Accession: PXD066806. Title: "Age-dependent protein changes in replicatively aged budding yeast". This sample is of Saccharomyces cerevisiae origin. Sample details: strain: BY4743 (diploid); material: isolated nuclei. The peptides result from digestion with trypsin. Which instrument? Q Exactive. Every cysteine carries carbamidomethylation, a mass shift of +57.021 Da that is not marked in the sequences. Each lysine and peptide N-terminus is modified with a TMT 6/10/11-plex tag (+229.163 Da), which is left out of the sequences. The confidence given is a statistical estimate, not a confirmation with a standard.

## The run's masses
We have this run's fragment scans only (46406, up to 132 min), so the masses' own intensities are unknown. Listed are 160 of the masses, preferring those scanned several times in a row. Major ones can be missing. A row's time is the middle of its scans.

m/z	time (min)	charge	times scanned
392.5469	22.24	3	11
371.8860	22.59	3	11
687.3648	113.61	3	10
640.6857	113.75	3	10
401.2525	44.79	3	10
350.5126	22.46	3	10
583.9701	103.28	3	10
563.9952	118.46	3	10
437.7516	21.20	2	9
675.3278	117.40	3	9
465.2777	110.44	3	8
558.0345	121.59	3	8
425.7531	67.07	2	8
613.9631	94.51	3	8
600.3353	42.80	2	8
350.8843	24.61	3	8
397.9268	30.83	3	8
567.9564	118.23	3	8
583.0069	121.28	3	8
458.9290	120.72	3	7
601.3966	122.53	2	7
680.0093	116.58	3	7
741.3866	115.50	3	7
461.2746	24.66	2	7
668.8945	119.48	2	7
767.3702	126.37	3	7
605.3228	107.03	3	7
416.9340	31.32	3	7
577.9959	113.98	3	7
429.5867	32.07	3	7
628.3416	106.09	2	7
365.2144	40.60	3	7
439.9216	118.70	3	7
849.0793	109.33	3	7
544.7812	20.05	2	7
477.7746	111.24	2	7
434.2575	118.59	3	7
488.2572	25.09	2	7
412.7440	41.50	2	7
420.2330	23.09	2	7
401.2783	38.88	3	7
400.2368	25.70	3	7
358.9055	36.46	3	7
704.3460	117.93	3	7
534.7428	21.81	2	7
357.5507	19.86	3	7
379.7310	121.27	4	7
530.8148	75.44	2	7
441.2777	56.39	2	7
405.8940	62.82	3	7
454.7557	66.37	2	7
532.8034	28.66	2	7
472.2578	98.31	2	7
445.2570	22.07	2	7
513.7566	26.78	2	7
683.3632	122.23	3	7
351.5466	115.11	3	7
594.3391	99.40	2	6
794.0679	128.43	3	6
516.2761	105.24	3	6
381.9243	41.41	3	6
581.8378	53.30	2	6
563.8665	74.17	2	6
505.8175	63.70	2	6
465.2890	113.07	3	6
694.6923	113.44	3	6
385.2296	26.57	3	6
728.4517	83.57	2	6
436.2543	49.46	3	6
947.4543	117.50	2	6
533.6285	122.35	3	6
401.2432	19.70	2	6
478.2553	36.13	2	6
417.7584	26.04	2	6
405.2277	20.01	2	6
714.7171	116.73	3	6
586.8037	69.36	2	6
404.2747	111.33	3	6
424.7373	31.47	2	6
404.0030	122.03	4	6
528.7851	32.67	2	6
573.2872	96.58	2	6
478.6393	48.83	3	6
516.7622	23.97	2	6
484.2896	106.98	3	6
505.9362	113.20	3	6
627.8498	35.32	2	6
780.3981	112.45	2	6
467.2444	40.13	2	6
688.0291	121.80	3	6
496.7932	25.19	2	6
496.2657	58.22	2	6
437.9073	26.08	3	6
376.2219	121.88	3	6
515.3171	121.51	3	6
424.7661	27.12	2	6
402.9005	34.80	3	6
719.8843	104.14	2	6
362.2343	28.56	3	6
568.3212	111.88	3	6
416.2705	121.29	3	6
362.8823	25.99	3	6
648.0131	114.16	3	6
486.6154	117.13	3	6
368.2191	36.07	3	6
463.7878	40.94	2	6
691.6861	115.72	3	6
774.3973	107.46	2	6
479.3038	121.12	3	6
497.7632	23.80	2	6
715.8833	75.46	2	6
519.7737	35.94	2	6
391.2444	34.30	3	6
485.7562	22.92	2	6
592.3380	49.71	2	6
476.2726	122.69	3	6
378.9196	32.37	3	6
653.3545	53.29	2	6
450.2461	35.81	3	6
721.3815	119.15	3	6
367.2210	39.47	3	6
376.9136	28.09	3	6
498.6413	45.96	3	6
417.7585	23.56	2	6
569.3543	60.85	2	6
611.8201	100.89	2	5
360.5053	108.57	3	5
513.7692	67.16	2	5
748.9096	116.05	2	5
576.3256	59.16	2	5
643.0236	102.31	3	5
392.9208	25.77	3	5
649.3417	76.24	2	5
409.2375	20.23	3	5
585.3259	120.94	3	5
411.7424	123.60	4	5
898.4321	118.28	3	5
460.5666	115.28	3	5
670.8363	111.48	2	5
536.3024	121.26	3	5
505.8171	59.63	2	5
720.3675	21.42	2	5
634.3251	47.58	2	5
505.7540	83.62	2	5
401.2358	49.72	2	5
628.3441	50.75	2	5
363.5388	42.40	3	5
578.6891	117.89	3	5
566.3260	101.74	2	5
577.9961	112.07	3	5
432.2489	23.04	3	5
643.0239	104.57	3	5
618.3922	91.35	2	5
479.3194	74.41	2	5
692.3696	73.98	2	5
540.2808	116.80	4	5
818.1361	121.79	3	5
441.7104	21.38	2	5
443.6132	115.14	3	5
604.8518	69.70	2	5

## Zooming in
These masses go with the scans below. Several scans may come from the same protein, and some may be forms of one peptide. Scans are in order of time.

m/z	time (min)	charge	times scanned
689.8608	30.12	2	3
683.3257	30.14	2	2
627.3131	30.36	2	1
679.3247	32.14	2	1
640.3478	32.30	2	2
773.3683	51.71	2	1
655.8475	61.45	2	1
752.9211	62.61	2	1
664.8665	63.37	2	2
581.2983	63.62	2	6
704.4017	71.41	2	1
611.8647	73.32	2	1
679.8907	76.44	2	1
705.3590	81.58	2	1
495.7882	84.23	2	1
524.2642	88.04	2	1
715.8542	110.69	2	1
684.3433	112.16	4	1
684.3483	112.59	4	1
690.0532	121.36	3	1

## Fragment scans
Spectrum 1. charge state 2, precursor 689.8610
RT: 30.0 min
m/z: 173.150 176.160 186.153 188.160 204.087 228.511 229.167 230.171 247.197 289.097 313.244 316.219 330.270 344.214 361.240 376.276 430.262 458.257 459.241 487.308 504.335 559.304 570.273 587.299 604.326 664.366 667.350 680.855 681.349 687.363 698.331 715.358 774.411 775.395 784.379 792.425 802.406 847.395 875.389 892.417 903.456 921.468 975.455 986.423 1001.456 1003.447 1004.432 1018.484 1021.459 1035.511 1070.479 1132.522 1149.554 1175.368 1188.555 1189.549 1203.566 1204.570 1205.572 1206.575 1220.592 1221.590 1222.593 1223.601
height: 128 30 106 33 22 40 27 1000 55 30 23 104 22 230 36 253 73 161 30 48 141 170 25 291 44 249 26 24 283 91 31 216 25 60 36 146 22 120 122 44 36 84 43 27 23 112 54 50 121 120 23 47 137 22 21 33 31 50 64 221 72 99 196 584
Peptide call: NNEQCQK (99%)
Identified fragments:
tag ion: 230.17
int. QC: 289.10
a1: 316.22
b1: 344.21
y1: 376.28
a2: 430.26
b2: 458.26
y2-NH3: 487.31
y2: 504.34
a3: 559.30
b3-NH3: 570.27
b3: 587.30
y3: 664.37
precursor-H2O^2: 680.86
precursor-NH3^2: 681.35
a4: 687.36
b4-NH3: 698.33
b4: 715.36
y4-H2O: 774.41
y4-NH3: 775.40
y4: 792.43
a5: 847.40
b5: 875.39
y5-H2O: 903.46
y5: 921.47
a6: 975.46
b6-NH3: 986.42
b6: 1003.45
y6-NH3: 1018.48
y6: 1035.51

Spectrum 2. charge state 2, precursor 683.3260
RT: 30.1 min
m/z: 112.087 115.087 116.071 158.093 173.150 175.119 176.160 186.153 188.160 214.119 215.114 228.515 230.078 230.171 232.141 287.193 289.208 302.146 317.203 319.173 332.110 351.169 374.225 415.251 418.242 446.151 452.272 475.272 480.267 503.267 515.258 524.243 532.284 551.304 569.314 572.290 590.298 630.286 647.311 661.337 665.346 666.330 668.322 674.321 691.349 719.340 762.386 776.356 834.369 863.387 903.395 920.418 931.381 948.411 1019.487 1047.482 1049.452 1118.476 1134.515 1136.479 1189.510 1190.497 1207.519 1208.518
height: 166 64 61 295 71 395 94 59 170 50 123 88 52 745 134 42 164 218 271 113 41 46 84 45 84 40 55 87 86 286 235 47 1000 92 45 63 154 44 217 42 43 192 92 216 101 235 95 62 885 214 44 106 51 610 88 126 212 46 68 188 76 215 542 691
Peptide call: SGESEDNVSGR (99%)
Identified fragments:
imm(R-NH3): 112.09
y1-NH3: 158.09
y1: 175.12
int. NV: 214.12
y2-NH3: 215.11
int. DN: 230.08
tag ion: 230.17
y2: 232.14
a1: 289.21
y3-NH3: 302.15
b1: 317.20
y3: 319.17
int. SED: 332.11
b2: 374.23
y4: 418.24
int. SEDN: 446.15
a3: 475.27
b3: 503.27
y5-NH3: 515.26
y5: 532.28
b4-H2O: 572.29
b4: 590.30
y6-NH3: 630.29
y6: 647.31
precursor-H2O^2: 674.32
a5: 691.35
b5: 719.34
y7: 776.36
b6: 834.37
y8: 863.39
a7: 920.42
b7-NH3: 931.38
b7: 948.41
a8: 1019.49
b8: 1047.48
y10: 1049.45
b9: 1134.52

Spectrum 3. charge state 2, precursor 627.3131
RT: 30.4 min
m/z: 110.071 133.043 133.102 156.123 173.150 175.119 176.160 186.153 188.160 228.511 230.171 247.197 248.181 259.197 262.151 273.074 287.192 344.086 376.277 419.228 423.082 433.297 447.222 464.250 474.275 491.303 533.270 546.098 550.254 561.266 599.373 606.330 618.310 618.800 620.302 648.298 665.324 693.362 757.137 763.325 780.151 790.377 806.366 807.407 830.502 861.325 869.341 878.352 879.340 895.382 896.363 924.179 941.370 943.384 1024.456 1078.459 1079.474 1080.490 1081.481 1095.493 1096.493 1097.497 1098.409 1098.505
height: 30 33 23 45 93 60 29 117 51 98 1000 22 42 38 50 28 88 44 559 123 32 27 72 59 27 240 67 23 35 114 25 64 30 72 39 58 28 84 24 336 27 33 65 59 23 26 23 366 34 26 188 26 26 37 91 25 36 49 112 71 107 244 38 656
Peptide call: GCNSDDK (99%)
Identified fragments:
imm(C(cam)): 133.04
tag ion: 230.17
a1: 259.20
b1: 287.19
y1: 376.28
a2: 419.23
b2: 447.22
y2-NH3: 474.28
y2: 491.30
a3: 533.27
b3: 561.27
y3: 606.33
precursor-H2O^2: 618.31
precursor-NH3^2: 618.80
a4: 620.30
b4: 648.30
y4: 693.36
b5: 763.33
y5-NH3: 790.38
y5: 807.41
b6-NH3: 861.33
b6: 878.35

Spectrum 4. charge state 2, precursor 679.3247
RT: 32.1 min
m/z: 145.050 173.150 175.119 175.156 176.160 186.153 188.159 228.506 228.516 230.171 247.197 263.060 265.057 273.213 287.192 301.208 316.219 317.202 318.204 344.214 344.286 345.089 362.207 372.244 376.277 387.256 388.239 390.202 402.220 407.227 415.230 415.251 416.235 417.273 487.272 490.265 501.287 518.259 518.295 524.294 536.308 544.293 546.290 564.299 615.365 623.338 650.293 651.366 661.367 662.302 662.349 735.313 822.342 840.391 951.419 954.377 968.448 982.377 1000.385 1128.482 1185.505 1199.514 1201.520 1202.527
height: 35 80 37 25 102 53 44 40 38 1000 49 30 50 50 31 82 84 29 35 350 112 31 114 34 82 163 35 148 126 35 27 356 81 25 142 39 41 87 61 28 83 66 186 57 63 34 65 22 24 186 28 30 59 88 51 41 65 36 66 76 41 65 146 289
Peptide call: CQCGSCK (95%)
Identified fragments:
tag ion: 230.17
a1: 362.21
y1: 376.28
b1: 390.20
a2: 490.27
b2: 518.26
y2-H2O: 518.30
y2: 536.31
y3: 623.34
a3: 650.29
y4-H2O: 662.35
b4: 735.31
b5: 822.34
y5: 840.39
y6-NH3: 951.42
a6: 954.38
y6: 968.45
b6: 982.38

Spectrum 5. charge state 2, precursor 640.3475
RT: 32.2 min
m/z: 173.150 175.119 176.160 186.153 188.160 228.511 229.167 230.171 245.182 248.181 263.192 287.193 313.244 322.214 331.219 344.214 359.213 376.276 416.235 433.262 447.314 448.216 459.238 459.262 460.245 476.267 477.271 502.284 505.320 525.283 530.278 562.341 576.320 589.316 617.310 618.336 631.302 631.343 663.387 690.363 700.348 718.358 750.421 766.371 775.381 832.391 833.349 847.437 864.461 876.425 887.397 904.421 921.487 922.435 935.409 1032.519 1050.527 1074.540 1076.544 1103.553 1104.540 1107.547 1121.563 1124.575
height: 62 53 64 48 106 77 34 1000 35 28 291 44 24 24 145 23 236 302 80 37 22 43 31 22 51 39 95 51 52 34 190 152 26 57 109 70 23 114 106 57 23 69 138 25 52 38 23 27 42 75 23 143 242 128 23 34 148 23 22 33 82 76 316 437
Peptide call: EGNSTGEK (99%)
Identified fragments:
tag ion: 230.17
a1: 331.22
b1: 359.21
y1: 376.28
b2: 416.24
a3: 502.28
y2: 505.32
b3: 530.28
y3: 562.34
a4: 589.32
b4: 617.31
precursor-H2O^2: 631.34
y4: 663.39
a5: 690.36
b5-H2O: 700.35
b5: 718.36
y5: 750.42
b6: 775.38
y6-NH3: 847.44
y6: 864.46
a7: 876.43
b7-NH3: 887.40
b7: 904.42
y7: 921.49

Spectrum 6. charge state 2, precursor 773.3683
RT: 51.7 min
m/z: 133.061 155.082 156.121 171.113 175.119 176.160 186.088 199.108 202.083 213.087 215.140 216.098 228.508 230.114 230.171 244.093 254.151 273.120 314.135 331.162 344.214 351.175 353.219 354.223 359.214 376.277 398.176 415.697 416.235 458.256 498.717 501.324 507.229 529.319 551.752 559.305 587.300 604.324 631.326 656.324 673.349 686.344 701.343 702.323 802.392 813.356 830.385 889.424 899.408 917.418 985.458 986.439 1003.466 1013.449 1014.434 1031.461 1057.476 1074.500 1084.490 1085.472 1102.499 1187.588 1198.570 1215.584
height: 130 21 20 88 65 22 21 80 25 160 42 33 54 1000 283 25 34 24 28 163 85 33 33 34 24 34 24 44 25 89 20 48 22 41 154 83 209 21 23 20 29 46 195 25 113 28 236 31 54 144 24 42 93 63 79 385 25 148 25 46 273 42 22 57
Peptide call: NNENESNAITPN (99%)
Identified fragments:
y1: 133.06
int. TP-CO: 171.11
int. NA: 186.09
int. TP: 199.11
int. SN: 202.08
y2-NH3: 213.09
int. IT: 215.14
int. NE-CO: 216.10
y2: 230.11
tag ion: 230.17
int. NE: 244.09
int. SNA: 273.12
y3-NH3: 314.14
y3: 331.16
b1: 344.21
b2: 458.26
a3: 559.31
b3: 587.30
a4: 673.35
b4: 701.34
a5: 802.39
b5-NH3: 813.36
b5: 830.39
a6: 889.42
b6-H2O: 899.41
b6: 917.42
a7: 1003.47
b7-H2O: 1013.45
b7-NH3: 1014.43
b7: 1031.46
a8: 1074.50
b8-H2O: 1084.49
b8-NH3: 1085.47
b8: 1102.50
a9: 1187.59
b9: 1215.58

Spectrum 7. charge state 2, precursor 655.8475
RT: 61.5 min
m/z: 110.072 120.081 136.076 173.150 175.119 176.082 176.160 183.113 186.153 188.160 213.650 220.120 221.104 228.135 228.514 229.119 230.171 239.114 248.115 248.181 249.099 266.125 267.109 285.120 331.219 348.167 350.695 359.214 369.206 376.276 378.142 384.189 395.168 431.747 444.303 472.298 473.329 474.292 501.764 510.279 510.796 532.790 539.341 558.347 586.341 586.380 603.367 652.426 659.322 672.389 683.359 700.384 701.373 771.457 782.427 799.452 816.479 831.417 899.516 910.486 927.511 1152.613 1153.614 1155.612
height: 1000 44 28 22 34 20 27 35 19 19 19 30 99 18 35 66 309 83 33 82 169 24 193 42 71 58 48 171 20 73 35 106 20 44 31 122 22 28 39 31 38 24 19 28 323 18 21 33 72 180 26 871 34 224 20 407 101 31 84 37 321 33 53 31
Peptide call: ELNNVQHEV (99%)
Identified fragments:
imm(H): 110.07
int. LN: 228.14
y2-H2O: 229.12
tag ion: 230.17
int. HE-CO: 239.11
y4-NH3^2: 248.12
int. HE-H2O: 249.10
int. QH: 266.13
int. HE: 267.11
a1: 331.22
b1: 359.21
y3: 384.19
int. QHE: 395.17
a2: 444.30
b2: 472.30
b7^2: 532.79
a3: 558.35
b3: 586.34
a4: 672.39
b4-NH3: 683.36
b4: 700.38
a5: 771.46
b5-NH3: 782.43
b5: 799.45
a6: 899.52
b6-NH3: 910.49
b6: 927.51

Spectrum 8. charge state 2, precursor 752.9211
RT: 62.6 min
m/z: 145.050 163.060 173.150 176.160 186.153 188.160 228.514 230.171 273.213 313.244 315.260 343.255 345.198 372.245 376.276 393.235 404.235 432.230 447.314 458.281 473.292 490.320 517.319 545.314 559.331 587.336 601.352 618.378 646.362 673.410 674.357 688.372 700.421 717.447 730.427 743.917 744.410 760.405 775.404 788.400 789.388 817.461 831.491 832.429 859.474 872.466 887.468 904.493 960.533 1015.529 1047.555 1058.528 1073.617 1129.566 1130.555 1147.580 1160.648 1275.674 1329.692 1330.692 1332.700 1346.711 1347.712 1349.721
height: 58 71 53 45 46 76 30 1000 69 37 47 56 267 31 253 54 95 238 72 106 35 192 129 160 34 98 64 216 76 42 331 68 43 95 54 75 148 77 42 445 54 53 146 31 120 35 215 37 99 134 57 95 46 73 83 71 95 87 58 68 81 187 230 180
Peptide call: DSLENVQNK (99%)
Identified fragments:
tag ion: 230.17
b1: 345.20
y1: 376.28
a2: 404.24
b2: 432.23
y2-NH3: 473.29
y2: 490.32
a3: 517.32
b3: 545.31
y3-NH3: 601.35
y3: 618.38
a4: 646.36
b4: 674.36
y4-NH3: 700.42
y4: 717.45
precursor-H2O^2: 743.92
precursor-NH3^2: 744.41
a5: 760.41
b5: 788.40
y5: 831.49
a6: 859.47
b6: 887.47
y6: 960.53
b7: 1015.53
y7: 1073.62
b8: 1129.57
y8: 1160.65

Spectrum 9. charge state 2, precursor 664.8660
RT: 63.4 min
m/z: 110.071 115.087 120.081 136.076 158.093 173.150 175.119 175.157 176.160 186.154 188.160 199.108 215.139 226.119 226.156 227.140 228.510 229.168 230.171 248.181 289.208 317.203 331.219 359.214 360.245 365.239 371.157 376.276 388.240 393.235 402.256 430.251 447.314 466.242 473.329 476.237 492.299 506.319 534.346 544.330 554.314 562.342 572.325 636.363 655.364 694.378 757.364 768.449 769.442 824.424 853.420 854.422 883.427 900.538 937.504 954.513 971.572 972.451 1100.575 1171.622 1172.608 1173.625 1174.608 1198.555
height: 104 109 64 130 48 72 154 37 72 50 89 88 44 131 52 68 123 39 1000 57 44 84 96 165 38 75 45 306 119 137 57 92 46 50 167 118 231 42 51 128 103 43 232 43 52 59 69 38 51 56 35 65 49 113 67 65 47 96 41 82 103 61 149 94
Peptide call: YLECSAK (85%)
Identified fragments:
imm(Y): 136.08
tag ion: 230.17
a1: 365.24
y1: 376.28
b1: 393.24
y2: 447.31
b2: 506.32
y3: 534.35
y4: 694.38

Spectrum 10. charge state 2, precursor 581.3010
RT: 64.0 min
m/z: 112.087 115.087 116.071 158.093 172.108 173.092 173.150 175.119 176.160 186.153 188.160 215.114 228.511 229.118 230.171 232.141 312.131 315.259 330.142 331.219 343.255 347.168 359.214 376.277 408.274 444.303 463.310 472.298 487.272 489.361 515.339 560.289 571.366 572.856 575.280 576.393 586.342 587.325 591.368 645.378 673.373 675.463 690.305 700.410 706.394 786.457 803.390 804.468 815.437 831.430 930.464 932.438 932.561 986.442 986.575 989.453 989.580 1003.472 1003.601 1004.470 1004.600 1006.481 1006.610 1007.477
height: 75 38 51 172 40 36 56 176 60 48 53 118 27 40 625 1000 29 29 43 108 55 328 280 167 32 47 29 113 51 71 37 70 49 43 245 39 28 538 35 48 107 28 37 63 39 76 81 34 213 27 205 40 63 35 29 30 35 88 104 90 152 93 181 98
Peptide call: EIDIDDGR (99%)
Identified fragments:
imm(R-NH3): 112.09
y1-NH3: 158.09
y1: 175.12
y2-NH3: 215.11
int. ID: 229.12
tag ion: 230.17
y2: 232.14
y3-NH3: 330.14
a1: 331.22
y3: 347.17
b1: 359.21
a2: 444.30
b2: 472.30
y5: 575.28
b3: 587.33
y6: 690.31
b4: 700.41
y7: 803.39
b5: 815.44
b6: 930.46

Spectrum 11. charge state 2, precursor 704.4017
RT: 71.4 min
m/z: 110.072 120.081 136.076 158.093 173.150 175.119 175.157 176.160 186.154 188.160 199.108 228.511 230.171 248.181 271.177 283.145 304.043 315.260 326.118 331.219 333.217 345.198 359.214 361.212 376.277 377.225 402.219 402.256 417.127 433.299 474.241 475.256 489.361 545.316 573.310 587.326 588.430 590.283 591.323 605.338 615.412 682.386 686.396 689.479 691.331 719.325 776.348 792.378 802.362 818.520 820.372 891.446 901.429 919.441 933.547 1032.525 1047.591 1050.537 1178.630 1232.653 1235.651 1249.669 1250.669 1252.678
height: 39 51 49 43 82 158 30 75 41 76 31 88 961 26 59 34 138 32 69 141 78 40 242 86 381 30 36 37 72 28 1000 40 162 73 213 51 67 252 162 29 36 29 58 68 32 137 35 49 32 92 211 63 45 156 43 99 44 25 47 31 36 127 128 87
Peptide call: MNDETVIK (99%)
Identified fragments:
tag ion: 230.17
a1: 333.22
b1: 361.21
y1: 376.28
b2: 475.26
y2: 489.36
y3: 588.43
b3: 590.28
y4: 689.48
a4: 691.33
b4: 719.33
a5: 792.38
b5-H2O: 802.36
y5: 818.52
b5: 820.37
a6: 891.45
b6-H2O: 901.43
b6: 919.44
y6: 933.55
b7: 1032.53
y7: 1047.59

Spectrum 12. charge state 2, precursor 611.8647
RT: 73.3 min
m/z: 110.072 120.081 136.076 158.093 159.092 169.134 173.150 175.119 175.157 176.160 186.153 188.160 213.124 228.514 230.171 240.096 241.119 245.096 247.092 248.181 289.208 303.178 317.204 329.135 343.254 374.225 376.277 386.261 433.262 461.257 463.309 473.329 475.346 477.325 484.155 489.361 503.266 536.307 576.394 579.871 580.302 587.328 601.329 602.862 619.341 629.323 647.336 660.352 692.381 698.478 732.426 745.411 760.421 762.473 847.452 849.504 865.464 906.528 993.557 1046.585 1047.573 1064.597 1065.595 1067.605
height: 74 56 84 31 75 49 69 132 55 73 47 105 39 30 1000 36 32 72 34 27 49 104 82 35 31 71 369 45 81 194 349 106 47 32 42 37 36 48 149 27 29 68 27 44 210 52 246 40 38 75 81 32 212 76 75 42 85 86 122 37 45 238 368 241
Peptide call: SGSWISK (99%)
Identified fragments:
imm(W): 159.09
tag ion: 230.17
a1: 289.21
b1: 317.20
b2: 374.23
y1: 376.28
a3: 433.26
b3: 461.26
y2: 463.31
y3: 576.39
precursor-H2O^2: 602.86
a4: 619.34
b4-H2O: 629.32
b4: 647.34
a5: 732.43
b5: 760.42
y4: 762.47
b6: 847.45
y5: 849.50
y6: 906.53

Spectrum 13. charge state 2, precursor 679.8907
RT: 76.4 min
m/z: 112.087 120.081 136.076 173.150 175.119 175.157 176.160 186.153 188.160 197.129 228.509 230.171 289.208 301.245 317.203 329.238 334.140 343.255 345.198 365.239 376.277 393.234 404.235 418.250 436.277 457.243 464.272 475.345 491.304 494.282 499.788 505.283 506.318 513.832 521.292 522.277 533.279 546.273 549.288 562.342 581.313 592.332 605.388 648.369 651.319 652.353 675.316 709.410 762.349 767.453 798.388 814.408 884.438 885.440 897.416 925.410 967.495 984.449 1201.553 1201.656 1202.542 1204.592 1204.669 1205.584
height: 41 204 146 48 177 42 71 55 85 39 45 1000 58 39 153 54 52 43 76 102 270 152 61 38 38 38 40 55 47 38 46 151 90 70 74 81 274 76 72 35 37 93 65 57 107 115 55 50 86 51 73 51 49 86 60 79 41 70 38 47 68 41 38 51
Peptide call: SFQYEVK (95%)
Identified fragments:
imm(F): 120.08
imm(Y): 136.08
tag ion: 230.17
a1: 289.21
b1: 317.20
y1: 376.28
a2: 436.28
b2: 464.27
y2: 475.35
b3: 592.33
y4: 767.45
b5: 884.44
Apparently also in the isolation window: YEEFADK (2+), giving y2 491.30, b2 522.28, y3 562.34, b3 651.32, y4 709.41, b4 798.39, y6 967.50, b6 984.45

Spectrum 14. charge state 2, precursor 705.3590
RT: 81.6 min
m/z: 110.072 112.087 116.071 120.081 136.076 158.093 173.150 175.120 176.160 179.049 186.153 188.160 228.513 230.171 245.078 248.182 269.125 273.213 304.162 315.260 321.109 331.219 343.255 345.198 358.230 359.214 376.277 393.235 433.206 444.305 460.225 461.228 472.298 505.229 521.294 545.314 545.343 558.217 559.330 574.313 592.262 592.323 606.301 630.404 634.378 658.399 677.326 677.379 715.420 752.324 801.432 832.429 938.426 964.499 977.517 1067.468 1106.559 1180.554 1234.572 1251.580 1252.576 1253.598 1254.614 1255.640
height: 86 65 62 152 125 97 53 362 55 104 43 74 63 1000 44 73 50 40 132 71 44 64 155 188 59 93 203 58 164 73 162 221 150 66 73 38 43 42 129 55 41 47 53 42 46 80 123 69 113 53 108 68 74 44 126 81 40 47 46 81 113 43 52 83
Peptide call: LESVGFDEER (99%)
Identified fragments:
imm(R-NH3): 112.09
imm(F): 120.08
y1-NH3: 158.09
y1: 175.12
tag ion: 230.17
y2: 304.16
a1: 315.26
b1: 343.26
y3: 433.21
a2: 444.31
b2: 472.30
b3: 559.33
a4: 630.40
b4: 658.40
b5: 715.42
y6: 752.32
y8: 938.43
b7: 977.52
y9: 1067.47
b8: 1106.56

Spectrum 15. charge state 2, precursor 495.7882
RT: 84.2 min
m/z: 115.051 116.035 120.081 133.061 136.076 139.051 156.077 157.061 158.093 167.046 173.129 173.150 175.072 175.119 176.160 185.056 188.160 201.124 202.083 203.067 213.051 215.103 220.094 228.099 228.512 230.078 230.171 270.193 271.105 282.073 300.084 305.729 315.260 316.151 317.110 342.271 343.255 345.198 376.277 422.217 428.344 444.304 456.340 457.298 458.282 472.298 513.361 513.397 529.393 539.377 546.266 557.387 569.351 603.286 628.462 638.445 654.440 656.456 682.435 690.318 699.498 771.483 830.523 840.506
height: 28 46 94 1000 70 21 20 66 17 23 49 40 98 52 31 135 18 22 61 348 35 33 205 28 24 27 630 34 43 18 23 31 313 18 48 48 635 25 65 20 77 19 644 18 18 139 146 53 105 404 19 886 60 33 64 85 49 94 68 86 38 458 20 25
Peptide call: ILTVDSN (99%)
Identified fragments:
y1-H2O: 115.05
y1-NH3: 116.04
y1: 133.06
int. TV-CO: 173.13
int. TV: 201.12
y2-H2O: 202.08
y2-NH3: 203.07
int. VD: 215.10
y2: 220.09
tag ion: 230.17
a1: 315.26
int. TVD: 316.15
y3-H2O: 317.11
b1: 343.26
a2: 428.34
b2: 456.34
a3: 529.39
b3-H2O: 539.38
b3: 557.39
a4: 628.46
b4-H2O: 638.45
b4: 656.46
b5: 771.48
b6-H2O: 840.51

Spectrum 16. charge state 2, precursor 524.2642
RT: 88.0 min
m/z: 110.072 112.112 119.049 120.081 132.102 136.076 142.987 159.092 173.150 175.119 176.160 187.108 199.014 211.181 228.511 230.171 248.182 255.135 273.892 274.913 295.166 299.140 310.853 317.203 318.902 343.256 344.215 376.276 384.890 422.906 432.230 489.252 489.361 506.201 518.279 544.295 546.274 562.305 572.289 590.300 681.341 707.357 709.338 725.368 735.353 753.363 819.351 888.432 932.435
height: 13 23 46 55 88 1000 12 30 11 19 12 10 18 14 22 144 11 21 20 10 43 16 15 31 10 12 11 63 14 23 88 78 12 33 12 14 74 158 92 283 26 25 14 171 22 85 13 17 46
Peptide call: SDGTYYL (99%)
Identified fragments:
y1: 132.10
imm(Y): 136.08
tag ion: 230.17
y2: 295.17
b1: 317.20
b2: 432.23
b3: 489.25
a4: 562.31
b4-H2O: 572.29
b4: 590.30
a5: 725.37
b5-H2O: 735.35
b5: 753.36

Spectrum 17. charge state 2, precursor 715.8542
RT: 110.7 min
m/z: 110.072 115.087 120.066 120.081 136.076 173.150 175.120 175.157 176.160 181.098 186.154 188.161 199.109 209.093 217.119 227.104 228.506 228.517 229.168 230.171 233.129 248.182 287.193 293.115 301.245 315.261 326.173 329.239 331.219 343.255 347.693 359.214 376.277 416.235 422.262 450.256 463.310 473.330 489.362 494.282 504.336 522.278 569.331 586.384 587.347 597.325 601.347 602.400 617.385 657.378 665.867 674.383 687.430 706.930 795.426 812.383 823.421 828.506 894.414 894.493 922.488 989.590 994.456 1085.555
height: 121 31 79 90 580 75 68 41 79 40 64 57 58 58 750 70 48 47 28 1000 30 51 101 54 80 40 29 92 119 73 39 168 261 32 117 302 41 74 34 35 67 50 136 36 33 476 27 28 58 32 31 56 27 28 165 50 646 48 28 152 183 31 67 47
Peptide call: GYFPEVYEPT (99%)
Identified fragments:
y1: 120.07
imm(F): 120.08
imm(Y): 136.08
y2-H2O: 199.11
int. PE-H2O: 209.09
y2: 217.12
int. PE: 227.10
tag ion: 230.17
b1: 287.19
int. YE: 293.12
int. PEV: 326.17
a2: 422.26
b2: 450.26
a3: 569.33
b3: 597.33
a5: 795.43
b5: 823.42
a6: 894.49
b6: 922.49
b7: 1085.56

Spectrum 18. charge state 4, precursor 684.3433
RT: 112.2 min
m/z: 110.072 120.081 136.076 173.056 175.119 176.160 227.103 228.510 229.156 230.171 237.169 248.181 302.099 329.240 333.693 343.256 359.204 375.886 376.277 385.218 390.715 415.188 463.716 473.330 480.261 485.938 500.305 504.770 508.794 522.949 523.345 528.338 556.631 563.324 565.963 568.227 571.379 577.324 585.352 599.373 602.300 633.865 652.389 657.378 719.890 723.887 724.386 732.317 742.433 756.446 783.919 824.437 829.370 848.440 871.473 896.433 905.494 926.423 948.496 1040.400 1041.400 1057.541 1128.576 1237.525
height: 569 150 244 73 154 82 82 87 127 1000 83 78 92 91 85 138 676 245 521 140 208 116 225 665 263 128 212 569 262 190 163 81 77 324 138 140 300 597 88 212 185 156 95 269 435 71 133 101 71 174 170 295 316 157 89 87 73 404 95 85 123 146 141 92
Peptide call: EQDKGHIGDQELPPEEDPSR (99%)
Identified fragments:
imm(H): 110.07
y1: 175.12
tag ion: 230.17
y3: 359.20
b6^3: 385.22
y7^2: 415.19
y8^2: 463.72
b9^3: 480.26
b5^2: 508.79
b10^3: 522.95
b11^3: 565.96
int. PPEED: 568.23
b6^2: 577.32
b3: 602.30
b7^2: 633.87
b9^2: 719.89
y6: 732.32
b10^2: 783.92
y7: 829.37
b11^2: 848.44
y8: 926.42

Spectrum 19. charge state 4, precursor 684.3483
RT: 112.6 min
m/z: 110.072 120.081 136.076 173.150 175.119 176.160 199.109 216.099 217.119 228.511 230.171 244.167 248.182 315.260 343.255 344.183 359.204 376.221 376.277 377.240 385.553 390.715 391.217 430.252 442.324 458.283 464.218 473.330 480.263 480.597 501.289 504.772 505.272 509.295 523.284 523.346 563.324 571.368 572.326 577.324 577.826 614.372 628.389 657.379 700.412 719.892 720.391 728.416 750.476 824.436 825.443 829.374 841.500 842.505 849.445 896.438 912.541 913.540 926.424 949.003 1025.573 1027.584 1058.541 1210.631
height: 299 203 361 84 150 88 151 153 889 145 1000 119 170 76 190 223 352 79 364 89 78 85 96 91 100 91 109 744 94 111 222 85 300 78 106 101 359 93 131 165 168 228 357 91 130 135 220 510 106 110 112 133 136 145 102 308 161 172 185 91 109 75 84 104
Same precursor as scan 18 and at about the same time. The peaks in common include scan 18's b6^2, b9^2, b9^3, y1, y3, y7 and y8.
Peptide call: EQDKGHIGDQELPPEEDPSR (90%)
Identified fragments:
imm(H): 110.07
y1: 175.12
tag ion: 230.17
y3: 359.20
b9^3: 480.26
b9^3 13C: 480.60
b6^2: 577.32
b6^2 13C: 577.83
b9^2: 719.89
b9^2 13C: 720.39
y7: 829.37
y8: 926.42
y17-NH3^2: 1058.54

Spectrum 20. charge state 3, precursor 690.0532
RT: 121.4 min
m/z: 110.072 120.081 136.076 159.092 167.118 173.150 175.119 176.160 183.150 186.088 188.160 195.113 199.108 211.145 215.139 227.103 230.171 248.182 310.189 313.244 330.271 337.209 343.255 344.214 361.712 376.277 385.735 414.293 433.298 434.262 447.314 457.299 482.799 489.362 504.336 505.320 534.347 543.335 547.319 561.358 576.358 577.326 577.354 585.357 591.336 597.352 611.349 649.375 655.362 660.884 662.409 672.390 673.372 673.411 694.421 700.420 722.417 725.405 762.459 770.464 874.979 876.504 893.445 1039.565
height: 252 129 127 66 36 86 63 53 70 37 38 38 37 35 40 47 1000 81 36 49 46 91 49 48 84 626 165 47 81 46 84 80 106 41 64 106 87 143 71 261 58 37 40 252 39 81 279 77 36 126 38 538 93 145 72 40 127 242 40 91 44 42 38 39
Peptide call: NLQHPPIYNLDTGK (99%)
Identified fragments:
imm(H): 110.07
imm(Y): 136.08
tag ion: 230.17
b1: 344.21
b4^2: 361.71
y1: 376.28
y2: 433.30
b2: 457.30
y3: 534.35
b3: 585.36
y4: 649.38
a4: 694.42
b4: 722.42
y5: 762.46
y6: 876.50
y7: 1039.57

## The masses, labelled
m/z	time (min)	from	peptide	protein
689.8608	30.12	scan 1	NNEQCQK	CUP1-1
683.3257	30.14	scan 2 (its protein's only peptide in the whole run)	SGESEDNVSGR	PFK26 (rests on one peptide)
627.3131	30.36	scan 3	GCNSDDK	CUP1-1
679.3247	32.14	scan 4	CQCGSCK	CUP1-1
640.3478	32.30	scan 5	EGNSTGEK	NEW1
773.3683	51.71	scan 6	NNENESNAITPN	RHO3
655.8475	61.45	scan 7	ELNNVQHEV	REP1
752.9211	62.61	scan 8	DSLENVQNK	RHO3
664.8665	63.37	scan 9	YLECSAK	RHO3
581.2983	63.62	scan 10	EIDIDDGR	NEW1
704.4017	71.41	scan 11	MNDETVIK	NEW1
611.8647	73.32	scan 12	SGSWISK	HXT2
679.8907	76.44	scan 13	SFQYEVK	NEW1
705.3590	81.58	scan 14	LESVGFDEER	NEW1
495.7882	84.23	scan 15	ILTVDSN	NEW1
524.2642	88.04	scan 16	SDGTYYL	HXT2
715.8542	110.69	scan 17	GYFPEVYEPT	RHO3
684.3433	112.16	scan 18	EQDKGHIGDQELPPEEDPSR	REP1
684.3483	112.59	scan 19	EQDKGHIGDQELPPEEDPSR	REP1
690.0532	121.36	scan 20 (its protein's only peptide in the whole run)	NLQHPPIYNLDTGK	PMU1 (rests on one peptide)

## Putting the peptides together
- Scans 1, 3 and 4: 3 peptides of Copper metallothionein 1-1 (CUP1-1, P0CX80). These scans cover residues 17-30 and 37-43 of its 61 residues.
- Scans 5, 10, 11, 13, 14 and 15: 6 peptides of [NU+] prion formation protein 1 (NEW1, Q08972). These scans cover residues 171-178, 502-509, 514-520, 671-680, 932-939 and 956-962 of its 1196 residues.
- Scans 6, 8, 9 and 17: 4 peptides of GTP-binding protein RHO3 (RHO3, Q00245). These scans cover residues 39-48, 101-109, 134-145 and 188-194 of its 231 residues.
- Scans 7, 18 and 19: 2 peptides of Partitioning protein REP1 (REP1, P03871). These scans cover residues 209-237 of its 373 residues.
- Scans 12 and 16: 2 peptides of High-affinity glucose transporter HXT2 (HXT2, P23585). These scans cover residues 95-101 and 528-534 of its 541 residues.